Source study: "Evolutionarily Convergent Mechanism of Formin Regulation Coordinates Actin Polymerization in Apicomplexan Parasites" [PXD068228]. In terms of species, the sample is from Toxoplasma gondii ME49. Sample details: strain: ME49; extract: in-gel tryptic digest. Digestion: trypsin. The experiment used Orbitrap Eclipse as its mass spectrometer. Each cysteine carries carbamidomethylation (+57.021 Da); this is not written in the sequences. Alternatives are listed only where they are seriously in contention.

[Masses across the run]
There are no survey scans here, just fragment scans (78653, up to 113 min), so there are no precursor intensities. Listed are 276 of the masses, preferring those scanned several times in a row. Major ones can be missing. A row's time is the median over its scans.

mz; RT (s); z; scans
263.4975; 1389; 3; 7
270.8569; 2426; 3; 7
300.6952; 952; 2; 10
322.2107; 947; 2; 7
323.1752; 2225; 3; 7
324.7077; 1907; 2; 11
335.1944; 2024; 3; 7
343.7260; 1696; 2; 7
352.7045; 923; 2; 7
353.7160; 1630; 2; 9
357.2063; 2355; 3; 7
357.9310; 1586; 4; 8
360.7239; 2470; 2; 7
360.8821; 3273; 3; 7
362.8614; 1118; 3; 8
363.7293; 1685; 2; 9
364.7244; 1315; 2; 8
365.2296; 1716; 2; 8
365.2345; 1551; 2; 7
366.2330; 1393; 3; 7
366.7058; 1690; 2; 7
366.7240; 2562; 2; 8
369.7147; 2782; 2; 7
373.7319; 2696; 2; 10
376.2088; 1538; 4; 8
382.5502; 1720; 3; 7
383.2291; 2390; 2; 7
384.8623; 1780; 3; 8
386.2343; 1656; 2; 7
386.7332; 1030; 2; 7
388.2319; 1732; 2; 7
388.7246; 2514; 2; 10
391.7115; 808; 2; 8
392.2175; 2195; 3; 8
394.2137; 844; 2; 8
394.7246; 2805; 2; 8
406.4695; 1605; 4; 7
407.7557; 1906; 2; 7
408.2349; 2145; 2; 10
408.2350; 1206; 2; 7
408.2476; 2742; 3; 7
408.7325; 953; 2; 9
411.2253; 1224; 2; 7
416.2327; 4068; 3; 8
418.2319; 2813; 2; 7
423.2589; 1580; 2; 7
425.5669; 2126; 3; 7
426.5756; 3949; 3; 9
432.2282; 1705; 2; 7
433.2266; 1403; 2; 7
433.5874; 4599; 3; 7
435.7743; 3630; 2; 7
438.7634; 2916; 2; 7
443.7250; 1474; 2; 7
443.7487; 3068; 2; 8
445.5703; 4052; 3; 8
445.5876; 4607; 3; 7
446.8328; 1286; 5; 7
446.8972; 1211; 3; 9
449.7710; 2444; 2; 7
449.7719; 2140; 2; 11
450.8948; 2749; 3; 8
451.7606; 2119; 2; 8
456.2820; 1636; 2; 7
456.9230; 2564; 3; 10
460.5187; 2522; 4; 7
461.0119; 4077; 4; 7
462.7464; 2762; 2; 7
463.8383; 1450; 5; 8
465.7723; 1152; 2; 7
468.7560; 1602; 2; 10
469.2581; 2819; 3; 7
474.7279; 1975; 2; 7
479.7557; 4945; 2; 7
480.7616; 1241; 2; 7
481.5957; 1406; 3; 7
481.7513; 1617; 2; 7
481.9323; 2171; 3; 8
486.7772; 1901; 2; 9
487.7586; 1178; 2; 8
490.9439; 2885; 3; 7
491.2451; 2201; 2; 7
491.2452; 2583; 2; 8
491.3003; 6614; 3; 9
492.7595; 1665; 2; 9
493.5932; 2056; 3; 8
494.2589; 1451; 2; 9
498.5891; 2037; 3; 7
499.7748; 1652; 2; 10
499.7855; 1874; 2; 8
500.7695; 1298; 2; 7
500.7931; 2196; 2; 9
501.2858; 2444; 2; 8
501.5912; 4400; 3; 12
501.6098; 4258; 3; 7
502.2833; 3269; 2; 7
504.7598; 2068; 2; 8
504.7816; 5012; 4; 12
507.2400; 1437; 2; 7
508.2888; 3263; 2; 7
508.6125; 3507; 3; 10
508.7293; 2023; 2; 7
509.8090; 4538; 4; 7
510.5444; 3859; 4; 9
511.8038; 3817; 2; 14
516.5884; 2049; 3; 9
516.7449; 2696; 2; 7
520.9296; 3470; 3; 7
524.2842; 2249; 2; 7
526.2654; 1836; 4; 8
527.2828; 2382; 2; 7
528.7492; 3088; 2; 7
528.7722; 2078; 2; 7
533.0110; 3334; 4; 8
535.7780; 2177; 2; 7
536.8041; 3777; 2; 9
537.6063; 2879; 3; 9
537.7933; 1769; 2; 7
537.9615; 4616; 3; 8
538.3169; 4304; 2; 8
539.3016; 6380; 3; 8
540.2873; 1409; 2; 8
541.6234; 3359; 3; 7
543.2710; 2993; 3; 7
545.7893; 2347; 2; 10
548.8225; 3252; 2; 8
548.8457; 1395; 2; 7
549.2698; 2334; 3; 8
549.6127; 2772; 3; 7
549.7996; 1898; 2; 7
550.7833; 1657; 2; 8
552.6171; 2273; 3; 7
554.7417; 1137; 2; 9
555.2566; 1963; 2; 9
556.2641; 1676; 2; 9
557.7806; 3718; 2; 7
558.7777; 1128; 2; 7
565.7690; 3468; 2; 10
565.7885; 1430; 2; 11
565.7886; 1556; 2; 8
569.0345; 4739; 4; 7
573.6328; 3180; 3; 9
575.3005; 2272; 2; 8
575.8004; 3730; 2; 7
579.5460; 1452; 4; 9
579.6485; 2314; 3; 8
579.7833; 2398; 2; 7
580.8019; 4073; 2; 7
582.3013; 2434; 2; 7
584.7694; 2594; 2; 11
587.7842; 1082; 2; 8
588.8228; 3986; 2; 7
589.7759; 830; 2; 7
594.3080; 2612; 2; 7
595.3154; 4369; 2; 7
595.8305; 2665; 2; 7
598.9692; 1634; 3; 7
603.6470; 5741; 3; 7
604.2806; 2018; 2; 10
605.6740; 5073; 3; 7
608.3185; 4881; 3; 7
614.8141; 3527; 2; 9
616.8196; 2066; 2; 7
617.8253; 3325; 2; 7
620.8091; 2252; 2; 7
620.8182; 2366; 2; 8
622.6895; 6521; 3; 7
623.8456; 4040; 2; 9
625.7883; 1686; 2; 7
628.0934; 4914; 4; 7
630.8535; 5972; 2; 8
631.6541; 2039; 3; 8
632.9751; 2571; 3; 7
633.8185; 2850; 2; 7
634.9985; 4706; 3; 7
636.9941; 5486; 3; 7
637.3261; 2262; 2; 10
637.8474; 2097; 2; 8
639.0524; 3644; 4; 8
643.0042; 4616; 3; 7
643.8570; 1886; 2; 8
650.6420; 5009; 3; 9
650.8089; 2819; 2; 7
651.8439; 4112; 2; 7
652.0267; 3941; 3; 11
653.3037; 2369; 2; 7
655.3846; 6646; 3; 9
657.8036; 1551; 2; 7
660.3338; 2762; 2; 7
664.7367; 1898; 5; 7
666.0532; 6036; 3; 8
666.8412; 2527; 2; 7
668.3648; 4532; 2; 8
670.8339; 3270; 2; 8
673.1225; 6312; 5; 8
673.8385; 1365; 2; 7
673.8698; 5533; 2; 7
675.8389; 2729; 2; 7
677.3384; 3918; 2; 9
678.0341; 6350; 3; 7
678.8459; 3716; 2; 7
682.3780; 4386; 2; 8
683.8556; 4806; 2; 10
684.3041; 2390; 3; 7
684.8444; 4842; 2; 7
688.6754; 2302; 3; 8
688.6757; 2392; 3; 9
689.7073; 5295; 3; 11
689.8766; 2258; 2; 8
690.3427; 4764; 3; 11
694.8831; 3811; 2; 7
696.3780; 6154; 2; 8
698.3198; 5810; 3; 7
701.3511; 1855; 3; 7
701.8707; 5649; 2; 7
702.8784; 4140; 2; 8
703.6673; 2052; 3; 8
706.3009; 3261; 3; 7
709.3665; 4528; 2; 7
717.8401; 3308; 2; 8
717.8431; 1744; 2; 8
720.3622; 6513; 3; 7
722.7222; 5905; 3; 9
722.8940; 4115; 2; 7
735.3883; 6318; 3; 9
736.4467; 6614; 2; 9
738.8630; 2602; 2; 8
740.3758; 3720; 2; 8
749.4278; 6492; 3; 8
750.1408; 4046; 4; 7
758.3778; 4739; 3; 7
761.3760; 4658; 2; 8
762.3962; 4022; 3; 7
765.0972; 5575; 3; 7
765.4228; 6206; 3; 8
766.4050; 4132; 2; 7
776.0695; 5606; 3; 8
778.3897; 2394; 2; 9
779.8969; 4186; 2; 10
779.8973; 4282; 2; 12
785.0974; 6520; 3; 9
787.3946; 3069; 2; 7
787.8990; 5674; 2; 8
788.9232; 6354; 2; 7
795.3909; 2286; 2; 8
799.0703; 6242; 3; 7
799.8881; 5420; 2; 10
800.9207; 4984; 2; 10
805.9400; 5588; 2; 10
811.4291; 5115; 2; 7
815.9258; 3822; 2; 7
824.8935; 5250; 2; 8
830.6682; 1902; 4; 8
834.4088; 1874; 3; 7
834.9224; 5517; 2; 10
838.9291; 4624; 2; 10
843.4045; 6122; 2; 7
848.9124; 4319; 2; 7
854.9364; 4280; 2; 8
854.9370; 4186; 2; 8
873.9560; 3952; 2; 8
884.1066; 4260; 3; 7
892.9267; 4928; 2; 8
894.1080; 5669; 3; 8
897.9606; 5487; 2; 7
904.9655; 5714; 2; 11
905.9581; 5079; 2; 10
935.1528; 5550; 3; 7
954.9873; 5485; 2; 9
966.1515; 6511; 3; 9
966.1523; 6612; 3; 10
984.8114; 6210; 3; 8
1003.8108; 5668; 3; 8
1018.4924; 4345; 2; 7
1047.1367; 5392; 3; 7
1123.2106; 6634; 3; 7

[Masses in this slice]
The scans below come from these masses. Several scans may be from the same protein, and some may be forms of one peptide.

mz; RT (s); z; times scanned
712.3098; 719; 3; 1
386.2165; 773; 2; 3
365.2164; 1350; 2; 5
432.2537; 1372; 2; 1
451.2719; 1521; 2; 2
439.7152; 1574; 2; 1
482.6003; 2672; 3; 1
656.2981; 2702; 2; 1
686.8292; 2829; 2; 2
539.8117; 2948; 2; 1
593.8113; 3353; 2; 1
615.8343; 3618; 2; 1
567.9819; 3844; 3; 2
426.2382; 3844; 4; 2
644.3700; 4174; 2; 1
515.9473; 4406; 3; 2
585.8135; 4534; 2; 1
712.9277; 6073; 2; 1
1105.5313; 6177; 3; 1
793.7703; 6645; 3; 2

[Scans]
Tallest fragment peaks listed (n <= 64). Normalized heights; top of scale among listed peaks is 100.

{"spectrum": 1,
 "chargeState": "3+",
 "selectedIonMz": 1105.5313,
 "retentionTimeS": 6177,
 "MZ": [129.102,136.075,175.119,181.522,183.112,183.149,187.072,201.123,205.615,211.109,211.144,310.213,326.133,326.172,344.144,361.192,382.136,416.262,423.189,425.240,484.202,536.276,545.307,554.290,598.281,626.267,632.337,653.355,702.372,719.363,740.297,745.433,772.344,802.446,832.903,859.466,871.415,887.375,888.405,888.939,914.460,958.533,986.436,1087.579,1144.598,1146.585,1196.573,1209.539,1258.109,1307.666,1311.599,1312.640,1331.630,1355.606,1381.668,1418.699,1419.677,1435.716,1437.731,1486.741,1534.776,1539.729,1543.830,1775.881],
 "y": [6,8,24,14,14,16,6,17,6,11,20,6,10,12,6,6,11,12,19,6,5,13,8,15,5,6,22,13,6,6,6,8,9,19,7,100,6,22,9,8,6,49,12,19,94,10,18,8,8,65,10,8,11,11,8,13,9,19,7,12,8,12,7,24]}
Possible sequences:
- EVDPLVFNMLHEDPGSVQYGEVGGLSEQIR (high, 90%)
Ions assigned: imm(Y) 136.075; y1 175.119; int PL-CO 183.149; int GE 187.072; a2 201.123; b2-H2O 211.109; int PL 211.144; int PLV 310.213; b3-H2O 326.133; int DPL 326.172; b3 344.144; int HED 382.136; y3 416.262; b4-H2O 423.189; int VDPL 425.240; b5-H2O 536.276; y4 545.307; b5 554.290; y5 632.337; b6 653.355; y6 745.433; y7 802.446; y8 859.466; b8 914.460; y9 958.533; y10 1087.579; y11 1144.598; y23 2+ 1258.109; y12 1307.666; y24 2+ 1331.630; y13-NH3 1418.699; y13 1435.716; y26 2+ 1437.731; y14 1534.776; b13 1539.729; y17 1775.881

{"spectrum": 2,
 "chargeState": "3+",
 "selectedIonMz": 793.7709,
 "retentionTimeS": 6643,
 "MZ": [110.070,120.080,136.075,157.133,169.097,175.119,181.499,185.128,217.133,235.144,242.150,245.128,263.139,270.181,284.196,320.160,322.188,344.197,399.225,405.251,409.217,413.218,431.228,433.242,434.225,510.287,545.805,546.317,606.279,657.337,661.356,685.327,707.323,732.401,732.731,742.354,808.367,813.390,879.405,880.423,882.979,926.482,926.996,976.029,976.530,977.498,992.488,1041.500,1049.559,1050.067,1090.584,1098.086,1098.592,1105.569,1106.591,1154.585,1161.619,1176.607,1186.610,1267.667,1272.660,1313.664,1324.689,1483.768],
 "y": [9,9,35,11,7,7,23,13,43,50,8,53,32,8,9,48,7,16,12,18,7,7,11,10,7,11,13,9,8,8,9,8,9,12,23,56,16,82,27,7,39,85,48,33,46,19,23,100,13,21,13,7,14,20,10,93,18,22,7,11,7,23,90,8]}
Possible sequences:
- LAPFVSPALAVHALLATTGDESAK (very high, 99%)
Ions assigned: imm(H) 110.070; imm(F) 120.080; a2 157.133; b2 185.128; int LAV 284.196; int PFV 344.197; int PFVS 431.228; y4 434.225; y6 606.279; y13 2+ 657.337; y7 707.323; y8 808.367; y9 879.405; y18 2+ 882.979; y19 2+ 926.482; y20 2+ 976.029; y20 2+ isotope 976.530; y10 992.488; y21 2+ 1049.559; y21 2+ isotope 1050.067; y22 2+ 1098.086; y22 2+ isotope 1098.592; y11 1105.569; y12 1176.607; y13 1313.664; y15 1483.768
Apparently also in the isolation window: YVGLLDIAGFESFR, 2+, precursor 793.92. Ions: y1 175.119; b2 263.139; b3 320.160; y2 322.188; y3 409.217; b4 433.242; b6 661.356; y5 685.327; y6 742.354; y7 813.390; y9 1041.500; y10 1154.585; y11 1267.667; y12 1324.689

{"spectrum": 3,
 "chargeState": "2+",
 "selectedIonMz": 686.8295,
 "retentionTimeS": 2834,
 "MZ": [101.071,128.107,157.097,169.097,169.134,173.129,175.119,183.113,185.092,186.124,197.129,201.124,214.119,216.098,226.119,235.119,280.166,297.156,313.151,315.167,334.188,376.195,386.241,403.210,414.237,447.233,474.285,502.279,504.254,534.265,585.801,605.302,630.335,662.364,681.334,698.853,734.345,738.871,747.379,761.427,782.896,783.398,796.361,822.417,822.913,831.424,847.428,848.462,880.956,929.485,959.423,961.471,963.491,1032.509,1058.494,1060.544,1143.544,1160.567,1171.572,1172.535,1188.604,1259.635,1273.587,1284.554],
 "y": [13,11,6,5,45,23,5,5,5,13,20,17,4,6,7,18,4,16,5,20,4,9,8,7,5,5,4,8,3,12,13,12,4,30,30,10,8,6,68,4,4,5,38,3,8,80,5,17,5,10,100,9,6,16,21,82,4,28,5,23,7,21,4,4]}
Possible sequences:
- VTNVYDFSAGGSR (very high, 99%)
Ions assigned: a2 173.129; y1 175.119; b2-H2O 183.113; b2 201.124; int SAG 216.098; b3-H2O 297.156; b3 315.167; y4 376.195; a4 386.241; b4 414.237; y5 447.233; y6 534.265; y7 681.334; y8 796.361; y9 959.423; y10 1058.494; y11 1172.535; y12 1273.587
Apparently also in the isolation window: SPQPDSVPYNLR, 2+, precursor 686.85. Ions: b2 185.092; b3 313.151; y5 662.364; y6 761.427; y7 848.462; y8 963.491; y9 1060.544; y10 1188.604

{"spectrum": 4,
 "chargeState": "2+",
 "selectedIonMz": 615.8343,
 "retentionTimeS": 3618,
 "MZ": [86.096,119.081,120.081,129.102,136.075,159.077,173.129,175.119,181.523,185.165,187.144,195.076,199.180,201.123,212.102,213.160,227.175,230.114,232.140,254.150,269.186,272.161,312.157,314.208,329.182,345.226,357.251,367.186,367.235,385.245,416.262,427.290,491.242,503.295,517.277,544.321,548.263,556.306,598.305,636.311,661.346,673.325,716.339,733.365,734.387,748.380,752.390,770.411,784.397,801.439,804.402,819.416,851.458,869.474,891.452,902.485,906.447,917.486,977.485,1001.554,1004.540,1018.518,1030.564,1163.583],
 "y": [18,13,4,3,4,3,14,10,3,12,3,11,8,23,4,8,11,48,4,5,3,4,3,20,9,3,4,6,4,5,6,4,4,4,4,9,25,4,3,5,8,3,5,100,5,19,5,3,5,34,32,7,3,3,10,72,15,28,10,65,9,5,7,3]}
Possible sequences:
- TQVTWAQALGR (very high, 99%)
Ions assigned: imm(L/I) 86.096; y1 175.119; b2-H2O 212.102; b2 230.114; y2 232.140; b3-NH3 312.157; b3 329.182; y3 345.226; y4 416.262; y5 544.321; y10-H2O 2+ 556.306; b5-H2O 598.305; y7 801.439; y8 902.485; y9 1001.554
Apparently also in the isolation window: SLILAPGPSGYR, 2+, precursor 615.85. Ions: b2 201.123; b3 314.208; b4 427.290; y6 636.311; y7 733.365; y8 804.402; y9 917.486; y10 1030.564

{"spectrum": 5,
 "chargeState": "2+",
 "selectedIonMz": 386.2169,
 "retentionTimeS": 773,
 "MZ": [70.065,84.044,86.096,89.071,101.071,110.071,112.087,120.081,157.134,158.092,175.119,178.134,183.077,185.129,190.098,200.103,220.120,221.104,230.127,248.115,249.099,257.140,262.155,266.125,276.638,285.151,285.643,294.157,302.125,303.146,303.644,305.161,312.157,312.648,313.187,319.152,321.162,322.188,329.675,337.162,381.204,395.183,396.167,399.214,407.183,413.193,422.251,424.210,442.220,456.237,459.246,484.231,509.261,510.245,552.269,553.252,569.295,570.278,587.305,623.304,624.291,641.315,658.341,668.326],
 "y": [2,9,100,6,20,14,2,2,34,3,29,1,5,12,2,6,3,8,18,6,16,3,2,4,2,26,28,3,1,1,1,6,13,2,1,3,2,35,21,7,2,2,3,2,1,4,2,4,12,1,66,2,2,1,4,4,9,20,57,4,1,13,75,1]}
Possible sequences:
- GAHAFLR (low, 60%)
- anything else (low, 40%)
Ions assigned: imm(L/I) 86.096; a2 101.071; imm(H) 110.071; imm(R-NH3) 112.087; imm(F) 120.081; y1-NH3 158.092; y1 175.119; b3-H2O 248.115; b3 266.125; b4-H2O 319.152; y5 2+ 322.188; b4 337.162; a5 456.237; b5 484.231

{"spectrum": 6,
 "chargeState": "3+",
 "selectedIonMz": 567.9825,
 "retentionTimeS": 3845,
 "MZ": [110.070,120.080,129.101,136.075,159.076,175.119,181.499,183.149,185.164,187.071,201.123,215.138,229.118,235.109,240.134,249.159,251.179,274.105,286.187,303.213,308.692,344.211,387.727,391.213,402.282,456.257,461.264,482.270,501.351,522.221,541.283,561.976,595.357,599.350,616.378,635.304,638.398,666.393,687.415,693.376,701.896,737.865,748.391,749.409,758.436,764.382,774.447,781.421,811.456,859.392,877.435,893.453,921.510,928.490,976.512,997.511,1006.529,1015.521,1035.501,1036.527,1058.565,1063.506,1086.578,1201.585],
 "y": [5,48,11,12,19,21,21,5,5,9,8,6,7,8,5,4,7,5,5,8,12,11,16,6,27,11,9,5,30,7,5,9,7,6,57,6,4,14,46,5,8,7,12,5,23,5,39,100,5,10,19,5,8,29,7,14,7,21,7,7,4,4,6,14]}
Possible sequences:
- DAIRPIDFSADVVKR (very high, 99%)
Ions assigned: imm(F) 120.080; a2 159.076; y1 175.119; b2 187.071; int ID-CO 201.123; int ID 229.118; int FS 235.109; y4 2+ 251.179; int SAD 274.105; y2-NH3 286.187; y2 303.213; y5 2+ 308.692; y6 2+ 344.211; y7 2+ 387.727; b7 2+ 391.213; y3 402.282; b4 456.257; y8 2+ 461.264; int RPID 482.270; y4 501.351; p-H2O 3+ 561.976; y5-NH3 599.350; y5 616.378; a6 638.398; b6 666.393; y6 687.415; y12-NH3 2+ 693.376; y12 2+ 701.896; y13 2+ 758.436; y7 774.447; b7 781.421; y8 921.510; b8 928.490; b9-H2O 997.511; b9 1015.521; b11 1201.585

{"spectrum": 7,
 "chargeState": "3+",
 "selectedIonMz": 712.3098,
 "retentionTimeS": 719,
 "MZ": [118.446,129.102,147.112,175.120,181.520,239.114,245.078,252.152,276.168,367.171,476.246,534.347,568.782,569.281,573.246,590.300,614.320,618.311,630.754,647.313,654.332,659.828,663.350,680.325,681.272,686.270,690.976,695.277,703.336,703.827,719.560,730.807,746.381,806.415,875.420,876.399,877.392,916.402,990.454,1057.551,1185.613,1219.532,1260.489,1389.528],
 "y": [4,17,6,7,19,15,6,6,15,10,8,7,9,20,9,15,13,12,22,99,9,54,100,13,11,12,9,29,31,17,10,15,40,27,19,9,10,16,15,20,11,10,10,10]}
Possible sequences:
- KGEKDNDEGGDDEVGNAETR (high, 90%)
Ions assigned: y1 175.120; int DE 245.078; y2 276.168; y4 476.246; b11 2+ 573.246; y5 590.300; b12 2+ 630.754; y6 647.313; b6-H2O 654.332; b13-H2O 2+ 686.270; b13 2+ 695.277; y7 746.381; y8 875.420; b8 916.402; y9 990.454; y12 1219.532; b12 1260.489; b13 1389.528

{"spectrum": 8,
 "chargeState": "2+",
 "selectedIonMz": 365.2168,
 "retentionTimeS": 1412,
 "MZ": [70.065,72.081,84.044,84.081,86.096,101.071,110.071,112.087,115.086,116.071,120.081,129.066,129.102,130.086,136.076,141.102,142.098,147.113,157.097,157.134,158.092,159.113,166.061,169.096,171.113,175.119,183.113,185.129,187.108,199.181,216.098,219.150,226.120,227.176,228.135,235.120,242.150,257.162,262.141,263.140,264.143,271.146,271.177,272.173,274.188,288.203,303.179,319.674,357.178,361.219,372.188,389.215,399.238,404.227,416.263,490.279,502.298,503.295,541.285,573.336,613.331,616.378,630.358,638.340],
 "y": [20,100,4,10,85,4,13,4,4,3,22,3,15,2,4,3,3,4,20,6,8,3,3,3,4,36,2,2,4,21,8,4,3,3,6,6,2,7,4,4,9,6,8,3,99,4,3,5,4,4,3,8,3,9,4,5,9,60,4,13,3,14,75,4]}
Possible sequences:
- VGALDVR (very high, 99%)
Ions assigned: imm(V) 72.081; imm(L/I) 86.096; int GA-CO 101.071; imm(R-NH3) 112.087; int GA 129.066; a2 129.102; b2 157.097; int AL-CO 157.134; y1-NH3 158.092; y1 175.119; int AL 185.129; b3 228.135; int GAL 242.150; y2-NH3 257.162; y2 274.188; int GALD 357.178; y3-NH3 372.188; y3 389.215; y4 502.298; y5 573.336; y6-NH3 613.331; y6 630.358
Apparently also in the isolation window: DKACVFVPHTAGR, 4+, precursor 365.19. Ions: y3 303.179; y4 404.227; y5 541.285; y6 638.340

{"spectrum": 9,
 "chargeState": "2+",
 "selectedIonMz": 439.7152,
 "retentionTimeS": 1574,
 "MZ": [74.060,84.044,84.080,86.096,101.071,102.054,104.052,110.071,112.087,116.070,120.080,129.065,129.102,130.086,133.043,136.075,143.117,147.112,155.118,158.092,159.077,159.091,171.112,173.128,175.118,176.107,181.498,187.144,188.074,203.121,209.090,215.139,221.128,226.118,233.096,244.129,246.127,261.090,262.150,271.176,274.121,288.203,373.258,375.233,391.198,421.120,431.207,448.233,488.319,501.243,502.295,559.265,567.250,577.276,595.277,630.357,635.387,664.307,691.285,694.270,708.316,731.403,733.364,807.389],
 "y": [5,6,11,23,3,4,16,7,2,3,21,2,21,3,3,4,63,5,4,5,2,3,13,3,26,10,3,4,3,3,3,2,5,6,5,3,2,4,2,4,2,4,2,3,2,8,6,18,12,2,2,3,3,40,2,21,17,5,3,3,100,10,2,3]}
Possible sequences:
- AVMECLR (very high, 99%)
Ions assigned: imm(E-H2O) 84.044; imm(L/I) 86.096; imm(E) 102.054; imm(M) 104.052; imm(R-NH3) 112.087; imm(C(cam)) 133.043; a2 143.117; y1-NH3 158.092; b2 171.112; y1 175.118; int ME-CO 233.096; int CL-CO 246.127; int ME 261.090; y2-NH3 271.176; int CL 274.121; y2 288.203; int MEC 421.120; y3 448.233; y4-H2O 559.265; y4 577.276; y5-NH3 691.285; y5 708.316; y6 807.389

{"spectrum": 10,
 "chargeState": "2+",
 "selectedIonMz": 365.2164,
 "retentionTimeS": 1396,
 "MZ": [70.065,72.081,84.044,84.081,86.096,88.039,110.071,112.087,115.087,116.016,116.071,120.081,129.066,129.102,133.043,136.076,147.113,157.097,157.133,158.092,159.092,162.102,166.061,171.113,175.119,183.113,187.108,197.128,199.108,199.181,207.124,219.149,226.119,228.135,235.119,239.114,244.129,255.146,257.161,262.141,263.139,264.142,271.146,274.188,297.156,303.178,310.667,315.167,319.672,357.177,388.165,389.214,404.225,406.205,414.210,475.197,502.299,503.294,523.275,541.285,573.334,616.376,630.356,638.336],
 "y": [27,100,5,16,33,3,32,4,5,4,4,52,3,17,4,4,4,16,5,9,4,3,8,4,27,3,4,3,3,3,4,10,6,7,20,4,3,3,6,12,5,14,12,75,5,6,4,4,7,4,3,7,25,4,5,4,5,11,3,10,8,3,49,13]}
Same precursor as scan 8 and at about the same time. Recurring here: that scan's b2, b3, y1, y2, y3, y4, y5 and y6.
Possible sequences:
- VGALDVR (very high, 99%)
Ions assigned: imm(V) 72.081; imm(L/I) 86.096; imm(D) 88.039; imm(R-NH3) 112.087; int GA 129.066; a2 129.102; b2 157.097; y1-NH3 158.092; y1 175.119; b3 228.135; y2-NH3 257.161; y2 274.188; int GALD 357.177; y3 389.214; y4 502.299; y5 573.334; y6 630.356
Apparently also in the isolation window: DKACVFVPHTAGR, 4+, precursor 365.19. Ions: b2 244.129; y3 303.178; b3 315.167; y4 404.225; b4 475.197; y5 541.285; y6 638.336

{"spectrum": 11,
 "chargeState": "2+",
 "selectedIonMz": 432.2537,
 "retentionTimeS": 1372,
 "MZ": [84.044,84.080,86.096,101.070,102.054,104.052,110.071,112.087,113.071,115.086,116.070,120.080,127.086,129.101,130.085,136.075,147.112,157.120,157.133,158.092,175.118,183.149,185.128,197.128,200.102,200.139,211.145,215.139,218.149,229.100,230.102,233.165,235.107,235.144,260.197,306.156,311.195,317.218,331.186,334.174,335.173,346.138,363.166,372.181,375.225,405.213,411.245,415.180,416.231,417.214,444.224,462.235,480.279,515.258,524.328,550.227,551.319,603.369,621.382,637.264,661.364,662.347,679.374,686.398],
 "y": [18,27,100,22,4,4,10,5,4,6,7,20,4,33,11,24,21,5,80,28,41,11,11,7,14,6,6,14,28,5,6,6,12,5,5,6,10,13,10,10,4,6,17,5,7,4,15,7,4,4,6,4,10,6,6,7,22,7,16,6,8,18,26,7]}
Possible sequences:
- ALQAYVAK (very high, 99%)
Ions assigned: imm(Q-NH3) 84.044; imm(K-NH3) 84.080; imm(L/I) 86.096; imm(Q) 101.070; y1-H2O 129.101; y1-NH3 130.085; imm(Y) 136.075; y1 147.112; a2 157.133; b2 185.128; int QA 200.102; y2-H2O 200.139; y2 218.149; int AY 235.107; y3 317.218; int AYV 334.174; int QAY 363.166; int AYVA 405.213; int QAYV 462.235; y4 480.279; y5 551.319; y6-NH3 662.347; y6 679.374

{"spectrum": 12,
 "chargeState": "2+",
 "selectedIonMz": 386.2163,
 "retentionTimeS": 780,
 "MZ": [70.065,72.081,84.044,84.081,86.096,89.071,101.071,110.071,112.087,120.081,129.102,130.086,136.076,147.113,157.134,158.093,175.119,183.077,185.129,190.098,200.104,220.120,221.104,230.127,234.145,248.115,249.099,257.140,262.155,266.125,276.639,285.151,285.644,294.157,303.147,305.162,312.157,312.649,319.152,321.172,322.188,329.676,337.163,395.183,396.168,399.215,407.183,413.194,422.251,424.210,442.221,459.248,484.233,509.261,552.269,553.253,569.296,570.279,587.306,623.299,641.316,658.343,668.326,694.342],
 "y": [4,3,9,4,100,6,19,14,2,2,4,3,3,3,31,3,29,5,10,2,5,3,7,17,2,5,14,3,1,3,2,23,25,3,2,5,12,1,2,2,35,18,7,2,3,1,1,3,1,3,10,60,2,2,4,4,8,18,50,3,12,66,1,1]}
Possible sequences:
- GAHAFLR (moderate, 75%)
- anything else (very low, 25%)
Ions assigned: imm(L/I) 86.096; a2 101.071; imm(H) 110.071; imm(R-NH3) 112.087; imm(F) 120.081; y1-NH3 158.093; y1 175.119; b3-H2O 248.115; b3 266.125; b4-H2O 319.152; y5 2+ 322.188; b4 337.163; b5 484.233

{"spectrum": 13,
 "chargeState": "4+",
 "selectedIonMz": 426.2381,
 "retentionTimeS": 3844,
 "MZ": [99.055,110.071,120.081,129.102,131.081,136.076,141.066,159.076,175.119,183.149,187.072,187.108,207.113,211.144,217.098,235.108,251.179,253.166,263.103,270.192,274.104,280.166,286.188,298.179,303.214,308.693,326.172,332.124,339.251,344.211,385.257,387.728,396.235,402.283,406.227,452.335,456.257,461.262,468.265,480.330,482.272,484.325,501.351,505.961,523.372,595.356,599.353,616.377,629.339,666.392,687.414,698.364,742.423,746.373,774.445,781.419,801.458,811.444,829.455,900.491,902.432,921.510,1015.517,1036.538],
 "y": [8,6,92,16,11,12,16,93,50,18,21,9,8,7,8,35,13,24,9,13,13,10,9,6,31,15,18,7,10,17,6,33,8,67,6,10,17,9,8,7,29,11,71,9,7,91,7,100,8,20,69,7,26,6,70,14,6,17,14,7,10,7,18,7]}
Same neutral mass as scan 6, at another charge and at about the same time. Shared peaks include that scan's y5, y5 2+, y6, y6 2+, y7, y7 2+, y8 and y8 2+.
Possible sequences:
- DAIRPIDFSADVVKR (very high, 99%)
Ions assigned: imm(F) 120.081; a2 159.076; y1 175.119; int PI-CO 183.149; b2 187.072; int FS-CO 207.113; int PI 211.144; int FS-H2O 217.098; int FS 235.108; y4 2+ 251.179; int DF 263.103; int IR 270.192; int SAD 274.104; y2-NH3 286.188; y2 303.214; y5 2+ 308.693; int PID 326.172; y6 2+ 344.211; y3-NH3 385.257; y7 2+ 387.728; y3 402.283; b4 456.257; y8 2+ 461.262; y12 3+ 468.265; int IRPI 480.330; int RPID 482.272; y4-NH3 484.325; y4 501.351; y13 3+ 505.961; y5-NH3 599.353; y5 616.377; b6 666.392; y6 687.414; y7 774.445; b7 781.419; y8 921.510; b9 1015.517; y9 1036.538

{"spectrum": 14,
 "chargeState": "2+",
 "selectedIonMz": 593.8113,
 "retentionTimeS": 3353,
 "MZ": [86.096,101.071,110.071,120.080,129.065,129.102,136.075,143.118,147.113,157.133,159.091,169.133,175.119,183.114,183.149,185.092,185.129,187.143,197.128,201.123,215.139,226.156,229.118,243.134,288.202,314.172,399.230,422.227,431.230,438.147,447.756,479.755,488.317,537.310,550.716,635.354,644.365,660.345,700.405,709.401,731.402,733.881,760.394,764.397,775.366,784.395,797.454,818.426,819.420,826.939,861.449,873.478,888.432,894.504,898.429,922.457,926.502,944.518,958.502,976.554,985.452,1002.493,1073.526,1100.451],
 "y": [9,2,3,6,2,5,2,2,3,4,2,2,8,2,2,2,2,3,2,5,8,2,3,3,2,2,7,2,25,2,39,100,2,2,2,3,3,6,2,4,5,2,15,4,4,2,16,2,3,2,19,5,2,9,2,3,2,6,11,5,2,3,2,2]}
Possible sequences:
- LDPPEM(+15.99)SLLR (very high, 99%)
Ions assigned: imm(L/I) 86.096; y1 175.119; a2 201.123; b2 229.118; y2 288.202; y7-CH4SO 2+ 399.230; y7-H2O 2+ 422.227; y7 2+ 431.230; y8-CH4SO 2+ 447.756; y8 2+ 479.755; y4 488.317; y5 635.354; y6 764.397; y7-CH4SO 797.454; y7 861.449; y8-CH4SO 894.504; y8 958.502; y9 1073.526

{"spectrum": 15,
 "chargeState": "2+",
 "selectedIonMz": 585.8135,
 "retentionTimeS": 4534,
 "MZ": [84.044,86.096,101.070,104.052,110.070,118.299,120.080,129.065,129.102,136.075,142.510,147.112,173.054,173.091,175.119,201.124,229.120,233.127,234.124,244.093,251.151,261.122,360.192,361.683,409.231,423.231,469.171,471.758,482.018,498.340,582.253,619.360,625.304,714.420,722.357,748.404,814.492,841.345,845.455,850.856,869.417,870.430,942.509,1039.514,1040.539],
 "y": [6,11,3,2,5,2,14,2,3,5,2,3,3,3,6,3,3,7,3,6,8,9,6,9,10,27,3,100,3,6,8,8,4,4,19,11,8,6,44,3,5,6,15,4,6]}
Against scan 14, the neutral mass is about 16.00 Da lighter. The peaks in common include scan 14's b2 and y1. Moved by the same mass, divided by the ion's charge: scan 14's y5 to 619.360, y6 to 748.404, y7 to 845.455, y8 to 942.509, y8 2+ to 471.758.
Possible sequences:
- LDPPEMSLLR (very high, 99%)
Ions assigned: imm(E-H2O) 84.044; imm(L/I) 86.096; imm(M) 104.052; y1 175.119; a2 201.124; b2 229.120; y8 2+ 471.758; y5 619.360; y6 748.404; y7 845.455; y8 942.509
Apparently also in the isolation window: IHSEDMQPYVVGLFPTDHPR, 4+, precursor 585.29. Ions: b2 251.151; y3 409.231; b5 582.253; y5 625.304; y6 722.357

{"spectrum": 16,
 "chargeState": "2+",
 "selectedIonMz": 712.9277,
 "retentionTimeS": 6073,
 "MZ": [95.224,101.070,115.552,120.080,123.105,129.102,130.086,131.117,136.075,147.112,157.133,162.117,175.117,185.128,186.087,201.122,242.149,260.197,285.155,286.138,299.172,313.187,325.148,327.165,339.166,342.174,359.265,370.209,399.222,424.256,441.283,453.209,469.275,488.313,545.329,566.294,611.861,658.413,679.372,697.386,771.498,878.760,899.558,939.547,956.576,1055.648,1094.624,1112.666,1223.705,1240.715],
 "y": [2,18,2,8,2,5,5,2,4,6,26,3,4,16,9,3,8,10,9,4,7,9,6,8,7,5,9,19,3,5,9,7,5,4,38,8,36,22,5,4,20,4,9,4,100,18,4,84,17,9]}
Possible sequences:
- ALQGVGQLIGEVLK (very high, 99%)
Ions assigned: imm(Q) 101.070; y1-H2O 129.102; y1-NH3 130.086; y1 147.112; a2 157.133; b2 185.128; int QG 186.087; int LQ 242.149; y2 260.197; int QGV 285.155; int GEV 286.138; int LQG 299.172; b3 313.187; int QGVG 342.174; y3 359.265; b4 370.209; int IGEV 399.222; a5 441.283; b5 469.275; y4 488.313; y5 545.329; y12-H2O 2+ 611.861; y6 658.413; y7 771.498; y8 899.558; y9-NH3 939.547; y9 956.576; y10 1055.648; y11 1112.666; y12-NH3 1223.705; y12 1240.715

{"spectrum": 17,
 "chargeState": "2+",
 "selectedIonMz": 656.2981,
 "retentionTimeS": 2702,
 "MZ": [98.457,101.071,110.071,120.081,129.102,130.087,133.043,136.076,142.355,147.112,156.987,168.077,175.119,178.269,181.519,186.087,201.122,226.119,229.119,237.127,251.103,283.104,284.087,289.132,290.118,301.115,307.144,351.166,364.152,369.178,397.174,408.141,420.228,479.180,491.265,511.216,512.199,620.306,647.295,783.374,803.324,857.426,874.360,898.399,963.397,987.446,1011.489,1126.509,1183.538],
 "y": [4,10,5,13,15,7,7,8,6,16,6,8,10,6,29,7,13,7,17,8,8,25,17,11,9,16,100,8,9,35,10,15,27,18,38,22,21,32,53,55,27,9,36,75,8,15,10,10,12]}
Possible sequences:
- QGDIDYEAICK (very high, 99%)
Ions assigned: a1 101.071; y1-H2O 129.102; y1-NH3 130.087; imm(C(cam)) 133.043; imm(Y) 136.076; y1 147.112; b2-H2O 168.077; b2 186.087; int DI-CO 201.122; int DI 229.119; b3-H2O 283.104; b3-NH3 284.087; y2-H2O 289.132; y2-NH3 290.118; b3 301.115; y2 307.144; int YEA 364.152; b4-NH3 397.174; int DYE 408.141; y3 420.228; int DYEA 479.180; y4 491.265; b5-H2O 511.216; b5-NH3 512.199; y5 620.306; p-H2O 2+ 647.295; y6 783.374; b7-H2O 803.324; b8-H2O 874.360; y7 898.399; b9-H2O 987.446; y8 1011.489; y9 1126.509; y10 1183.538

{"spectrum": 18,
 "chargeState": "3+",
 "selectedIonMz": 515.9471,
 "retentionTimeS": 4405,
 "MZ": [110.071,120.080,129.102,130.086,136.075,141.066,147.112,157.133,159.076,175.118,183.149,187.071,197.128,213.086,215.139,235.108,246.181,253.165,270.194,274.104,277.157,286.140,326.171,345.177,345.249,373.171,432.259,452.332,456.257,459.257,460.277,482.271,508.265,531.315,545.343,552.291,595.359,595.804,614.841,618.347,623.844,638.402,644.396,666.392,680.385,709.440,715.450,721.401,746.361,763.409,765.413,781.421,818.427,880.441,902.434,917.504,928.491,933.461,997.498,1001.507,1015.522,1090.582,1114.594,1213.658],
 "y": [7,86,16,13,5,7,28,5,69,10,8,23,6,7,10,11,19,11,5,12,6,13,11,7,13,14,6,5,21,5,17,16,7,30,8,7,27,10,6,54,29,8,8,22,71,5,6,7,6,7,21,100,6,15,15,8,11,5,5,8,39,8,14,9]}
Relative to scan 13, this peptide measures about 156.10 Da lighter. Recurring here: scan 13's b2, b4, b6, b7 and b9. Shifted by that mass: scan 13's y2 to 147.112 (y1 here), y3 to 246.181 (y2 here), y4 to 345.249 (y3 here), y5 to 460.277 (y4 here), y6 to 531.315 (y5 here).
Possible sequences:
- DAIRPIDFSADVVK (very high, 99%)
Ions assigned: imm(F) 120.080; y1-H2O 129.102; y1-NH3 130.086; y1 147.112; a2 159.076; b2 187.071; int FS 235.108; y2 246.181; int IR 270.194; int SAD 274.104; b5 2+ 277.157; int ADV 286.140; int PID 326.171; y3 345.249; int SADV 373.171; b4 456.257; y4 460.277; int RPID 482.271; b9 2+ 508.265; y5 531.315; y11-H2O 2+ 614.841; y6 618.347; y11 2+ 623.844; a6 638.402; b6 666.392; y12 2+ 680.385; b7-H2O 763.409; y7 765.413; b7 781.421; y8 880.441; b8 928.491; b9 1015.522; y10 1090.582

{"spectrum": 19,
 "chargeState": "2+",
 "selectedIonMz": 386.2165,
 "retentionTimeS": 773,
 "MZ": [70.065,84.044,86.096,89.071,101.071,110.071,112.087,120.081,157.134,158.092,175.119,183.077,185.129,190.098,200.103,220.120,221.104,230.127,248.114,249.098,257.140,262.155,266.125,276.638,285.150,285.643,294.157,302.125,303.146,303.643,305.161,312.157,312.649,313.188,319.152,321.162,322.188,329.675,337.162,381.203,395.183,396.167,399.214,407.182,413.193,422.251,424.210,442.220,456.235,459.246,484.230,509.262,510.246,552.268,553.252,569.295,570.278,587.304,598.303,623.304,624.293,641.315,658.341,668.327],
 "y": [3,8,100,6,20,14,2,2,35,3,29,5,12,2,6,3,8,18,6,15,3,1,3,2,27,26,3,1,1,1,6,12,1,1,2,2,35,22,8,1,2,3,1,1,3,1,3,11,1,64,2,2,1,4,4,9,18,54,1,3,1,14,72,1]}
Possible sequences:
- GAHAFLR (moderate, 75%)
- anything else (very low, 25%)
Ions assigned: imm(L/I) 86.096; a2 101.071; imm(H) 110.071; imm(R-NH3) 112.087; imm(F) 120.081; y1-NH3 158.092; y1 175.119; b3-H2O 248.114; b3 266.125; b4-H2O 319.152; y5 2+ 322.188; b4 337.162; a5 456.235; b5 484.230

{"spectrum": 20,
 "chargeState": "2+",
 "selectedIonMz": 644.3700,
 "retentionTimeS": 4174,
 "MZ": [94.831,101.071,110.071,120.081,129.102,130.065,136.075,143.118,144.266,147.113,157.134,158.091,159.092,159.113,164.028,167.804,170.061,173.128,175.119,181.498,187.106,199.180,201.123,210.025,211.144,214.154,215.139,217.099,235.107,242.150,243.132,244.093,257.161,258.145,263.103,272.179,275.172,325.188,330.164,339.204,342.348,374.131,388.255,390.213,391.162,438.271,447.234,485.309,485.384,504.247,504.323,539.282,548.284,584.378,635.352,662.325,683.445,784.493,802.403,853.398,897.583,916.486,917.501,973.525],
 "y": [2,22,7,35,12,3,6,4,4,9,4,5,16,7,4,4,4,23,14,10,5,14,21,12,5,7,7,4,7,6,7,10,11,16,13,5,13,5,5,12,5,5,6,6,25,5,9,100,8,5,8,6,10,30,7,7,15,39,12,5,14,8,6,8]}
Possible sequences:
- FDQLTVVPIQK (very high, 99%)
Ions assigned: imm(Q) 101.071; imm(F) 120.081; y1-H2O 129.102; y1 147.113; int TV-CO 173.128; int TV 201.123; int PI 211.144; int QL-CO 214.154; int LT 215.139; a2 235.107; int QL 242.150; int DQ 244.093; y2-H2O 257.161; y2-NH3 258.145; b2 263.103; y2 275.172; int PIQ 339.204; b3-NH3 374.131; y3 388.255; b3 391.162; int VPIQ 438.271; y4 485.309; b4 504.247; y5 584.378; y6 683.445; y7 784.493; y8 897.583

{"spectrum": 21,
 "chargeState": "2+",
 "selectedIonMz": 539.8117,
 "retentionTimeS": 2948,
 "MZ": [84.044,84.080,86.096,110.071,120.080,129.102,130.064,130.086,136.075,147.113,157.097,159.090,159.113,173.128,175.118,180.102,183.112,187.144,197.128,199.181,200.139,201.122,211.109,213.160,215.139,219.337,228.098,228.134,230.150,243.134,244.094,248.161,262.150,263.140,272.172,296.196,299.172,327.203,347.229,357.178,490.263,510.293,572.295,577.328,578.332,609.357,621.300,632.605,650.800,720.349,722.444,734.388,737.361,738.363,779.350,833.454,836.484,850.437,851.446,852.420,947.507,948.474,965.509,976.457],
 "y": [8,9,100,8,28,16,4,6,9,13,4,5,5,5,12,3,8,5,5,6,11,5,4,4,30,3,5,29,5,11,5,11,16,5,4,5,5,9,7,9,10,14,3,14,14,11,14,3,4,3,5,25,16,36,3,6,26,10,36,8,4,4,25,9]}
Possible sequences:
- IENLVYVTK (very high, 99%)
Ions assigned: imm(E-H2O) 84.044; imm(K-NH3) 84.080; imm(L/I) 86.096; y1-H2O 129.102; y1-NH3 130.086; imm(Y) 136.075; y1 147.113; a2 215.139; y2-H2O 230.150; b2 243.134; y2 248.161; int NLV 327.203; y3 347.229; b3 357.178; int NLVY 490.263; y4 510.293; y5 609.357; y6 722.444; y7 836.484

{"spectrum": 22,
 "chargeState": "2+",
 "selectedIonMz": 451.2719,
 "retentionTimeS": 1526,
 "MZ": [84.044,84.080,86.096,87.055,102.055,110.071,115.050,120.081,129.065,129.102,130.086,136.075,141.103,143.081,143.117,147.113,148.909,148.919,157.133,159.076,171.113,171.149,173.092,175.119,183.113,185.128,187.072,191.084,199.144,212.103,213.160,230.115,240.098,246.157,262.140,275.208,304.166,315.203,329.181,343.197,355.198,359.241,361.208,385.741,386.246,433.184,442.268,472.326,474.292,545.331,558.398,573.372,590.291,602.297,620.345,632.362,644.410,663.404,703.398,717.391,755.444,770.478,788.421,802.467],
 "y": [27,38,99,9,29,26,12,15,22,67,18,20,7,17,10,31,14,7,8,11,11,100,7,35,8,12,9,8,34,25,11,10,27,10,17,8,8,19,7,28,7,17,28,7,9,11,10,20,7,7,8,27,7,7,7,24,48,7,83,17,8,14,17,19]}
Possible sequences:
- VVASAIVDK (very high, 99%)
Ions assigned: imm(K-NH3) 84.080; imm(L/I) 86.096; y1-H2O 129.102; y1-NH3 130.086; y1 147.113; a2 171.149; b2 199.144; int ASA-H2O 212.103; int ASA 230.115; y2 262.140; int VASA 329.181; y3-H2O 343.197; y3 361.208; p-H2O 2+ 442.268; y4 474.292; y5 545.331; y6 632.362; y7 703.398; y8 802.467

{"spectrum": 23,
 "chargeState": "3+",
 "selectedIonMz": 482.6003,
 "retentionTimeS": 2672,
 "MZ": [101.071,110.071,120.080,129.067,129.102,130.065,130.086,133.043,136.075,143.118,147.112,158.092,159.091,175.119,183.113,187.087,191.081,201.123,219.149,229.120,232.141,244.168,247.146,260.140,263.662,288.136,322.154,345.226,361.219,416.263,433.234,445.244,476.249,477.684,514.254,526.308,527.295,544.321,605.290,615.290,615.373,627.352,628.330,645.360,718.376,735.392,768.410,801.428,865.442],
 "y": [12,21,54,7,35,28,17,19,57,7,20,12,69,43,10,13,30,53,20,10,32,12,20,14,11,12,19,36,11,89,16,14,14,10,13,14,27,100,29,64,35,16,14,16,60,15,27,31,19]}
Relative to scan 4, the neutral mass is about 215.13 Da heavier. Shared peaks include scan 4's y1, y2, y3, y4 and y5. Moved by the same mass: scan 4's b2 to 445.244 (b4 here).
Possible sequences:
- SKTQVTWAQALGR (very high, 99%)
Ions assigned: imm(Q) 101.071; y1-NH3 158.092; y1 175.119; y2 232.141; y3 345.226; y4 416.263; b4 445.244; y5-NH3 527.295; y5 544.321; b6-H2O 627.352; b6-NH3 628.330; b6 645.360

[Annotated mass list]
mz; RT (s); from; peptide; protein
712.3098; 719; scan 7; KGEKDNDEGGDDEVGNAETR; Signal peptidase (S8EZH5)
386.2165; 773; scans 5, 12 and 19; GAHAFLR (uncertain); -
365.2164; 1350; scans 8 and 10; VGALDVR; Signal peptidase (S8EZH5)
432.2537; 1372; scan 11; ALQAYVAK; 26S proteasome regulatory subunit (S8G6I9)
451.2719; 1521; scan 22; VVASAIVDK; 26S proteasome regulatory subunit (S8G6I9)
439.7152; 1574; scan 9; AVMECLR; Signal peptidase (S8EZH5)
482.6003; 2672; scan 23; SKTQVTWAQALGR; Signal peptidase (S8EZH5)
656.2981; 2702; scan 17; QGDIDYEAICK; 26S proteasome regulatory subunit (S8G6I9)
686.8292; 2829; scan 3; VTNVYDFSAGGSR; Signal peptidase (S8EZH5)
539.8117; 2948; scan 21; IENLVYVTK; Creatinase domain-containing protein (A0A7J6K387)
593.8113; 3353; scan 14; LDPPEM(+15.99)SLLR; Signal peptidase (S8EZH5)
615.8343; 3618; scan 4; TQVTWAQALGR; Signal peptidase (S8EZH5)
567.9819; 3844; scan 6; DAIRPIDFSADVVKR; Signal peptidase (S8EZH5)
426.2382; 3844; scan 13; DAIRPIDFSADVVKR; Signal peptidase (S8EZH5)
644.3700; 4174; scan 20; FDQLTVVPIQK; Creatinase domain-containing protein (A0A7J6K387)
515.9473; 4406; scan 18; DAIRPIDFSADVVK; Signal peptidase (S8EZH5)
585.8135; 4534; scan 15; LDPPEMSLLR; Signal peptidase (S8EZH5)
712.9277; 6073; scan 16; ALQGVGQLIGEVLK; 26S proteasome regulatory subunit (S8G6I9)
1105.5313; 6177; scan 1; EVDPLVFNMLHEDPGSVQYGEVGGLSEQIR; 26S proteasome regulatory subunit (S8G6I9)
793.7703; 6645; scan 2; LAPFVSPALAVHALLATTGDESAK; Signal peptidase (S8EZH5)

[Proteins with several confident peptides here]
- Scans 1, 11, 16, 17 and 22: 5 peptides of 26S proteasome regulatory subunit (TGME49_228210, S8G6I9). These scans cover residues 18-25, 59-72, 124-153, 208-216 and 333-343 of its 398 residues.
- Scans 2, 3, 4, 6, 7, 8, 9, 10, 13, 14, 15, 18 and 23: 10 peptides of Signal peptidase (TGME49_214090, S8EZH5). These scans cover residues 8-14, 29-41, 182-206, 222-258, 277-283 and 409-428 of its 1859 residues.
- Scans 20 and 21: 2 peptides of Creatinase domain-containing protein (TGRH88_069110, A0A7J6K387). These scans cover residues 779-787 and 802-812 of its 887 residues.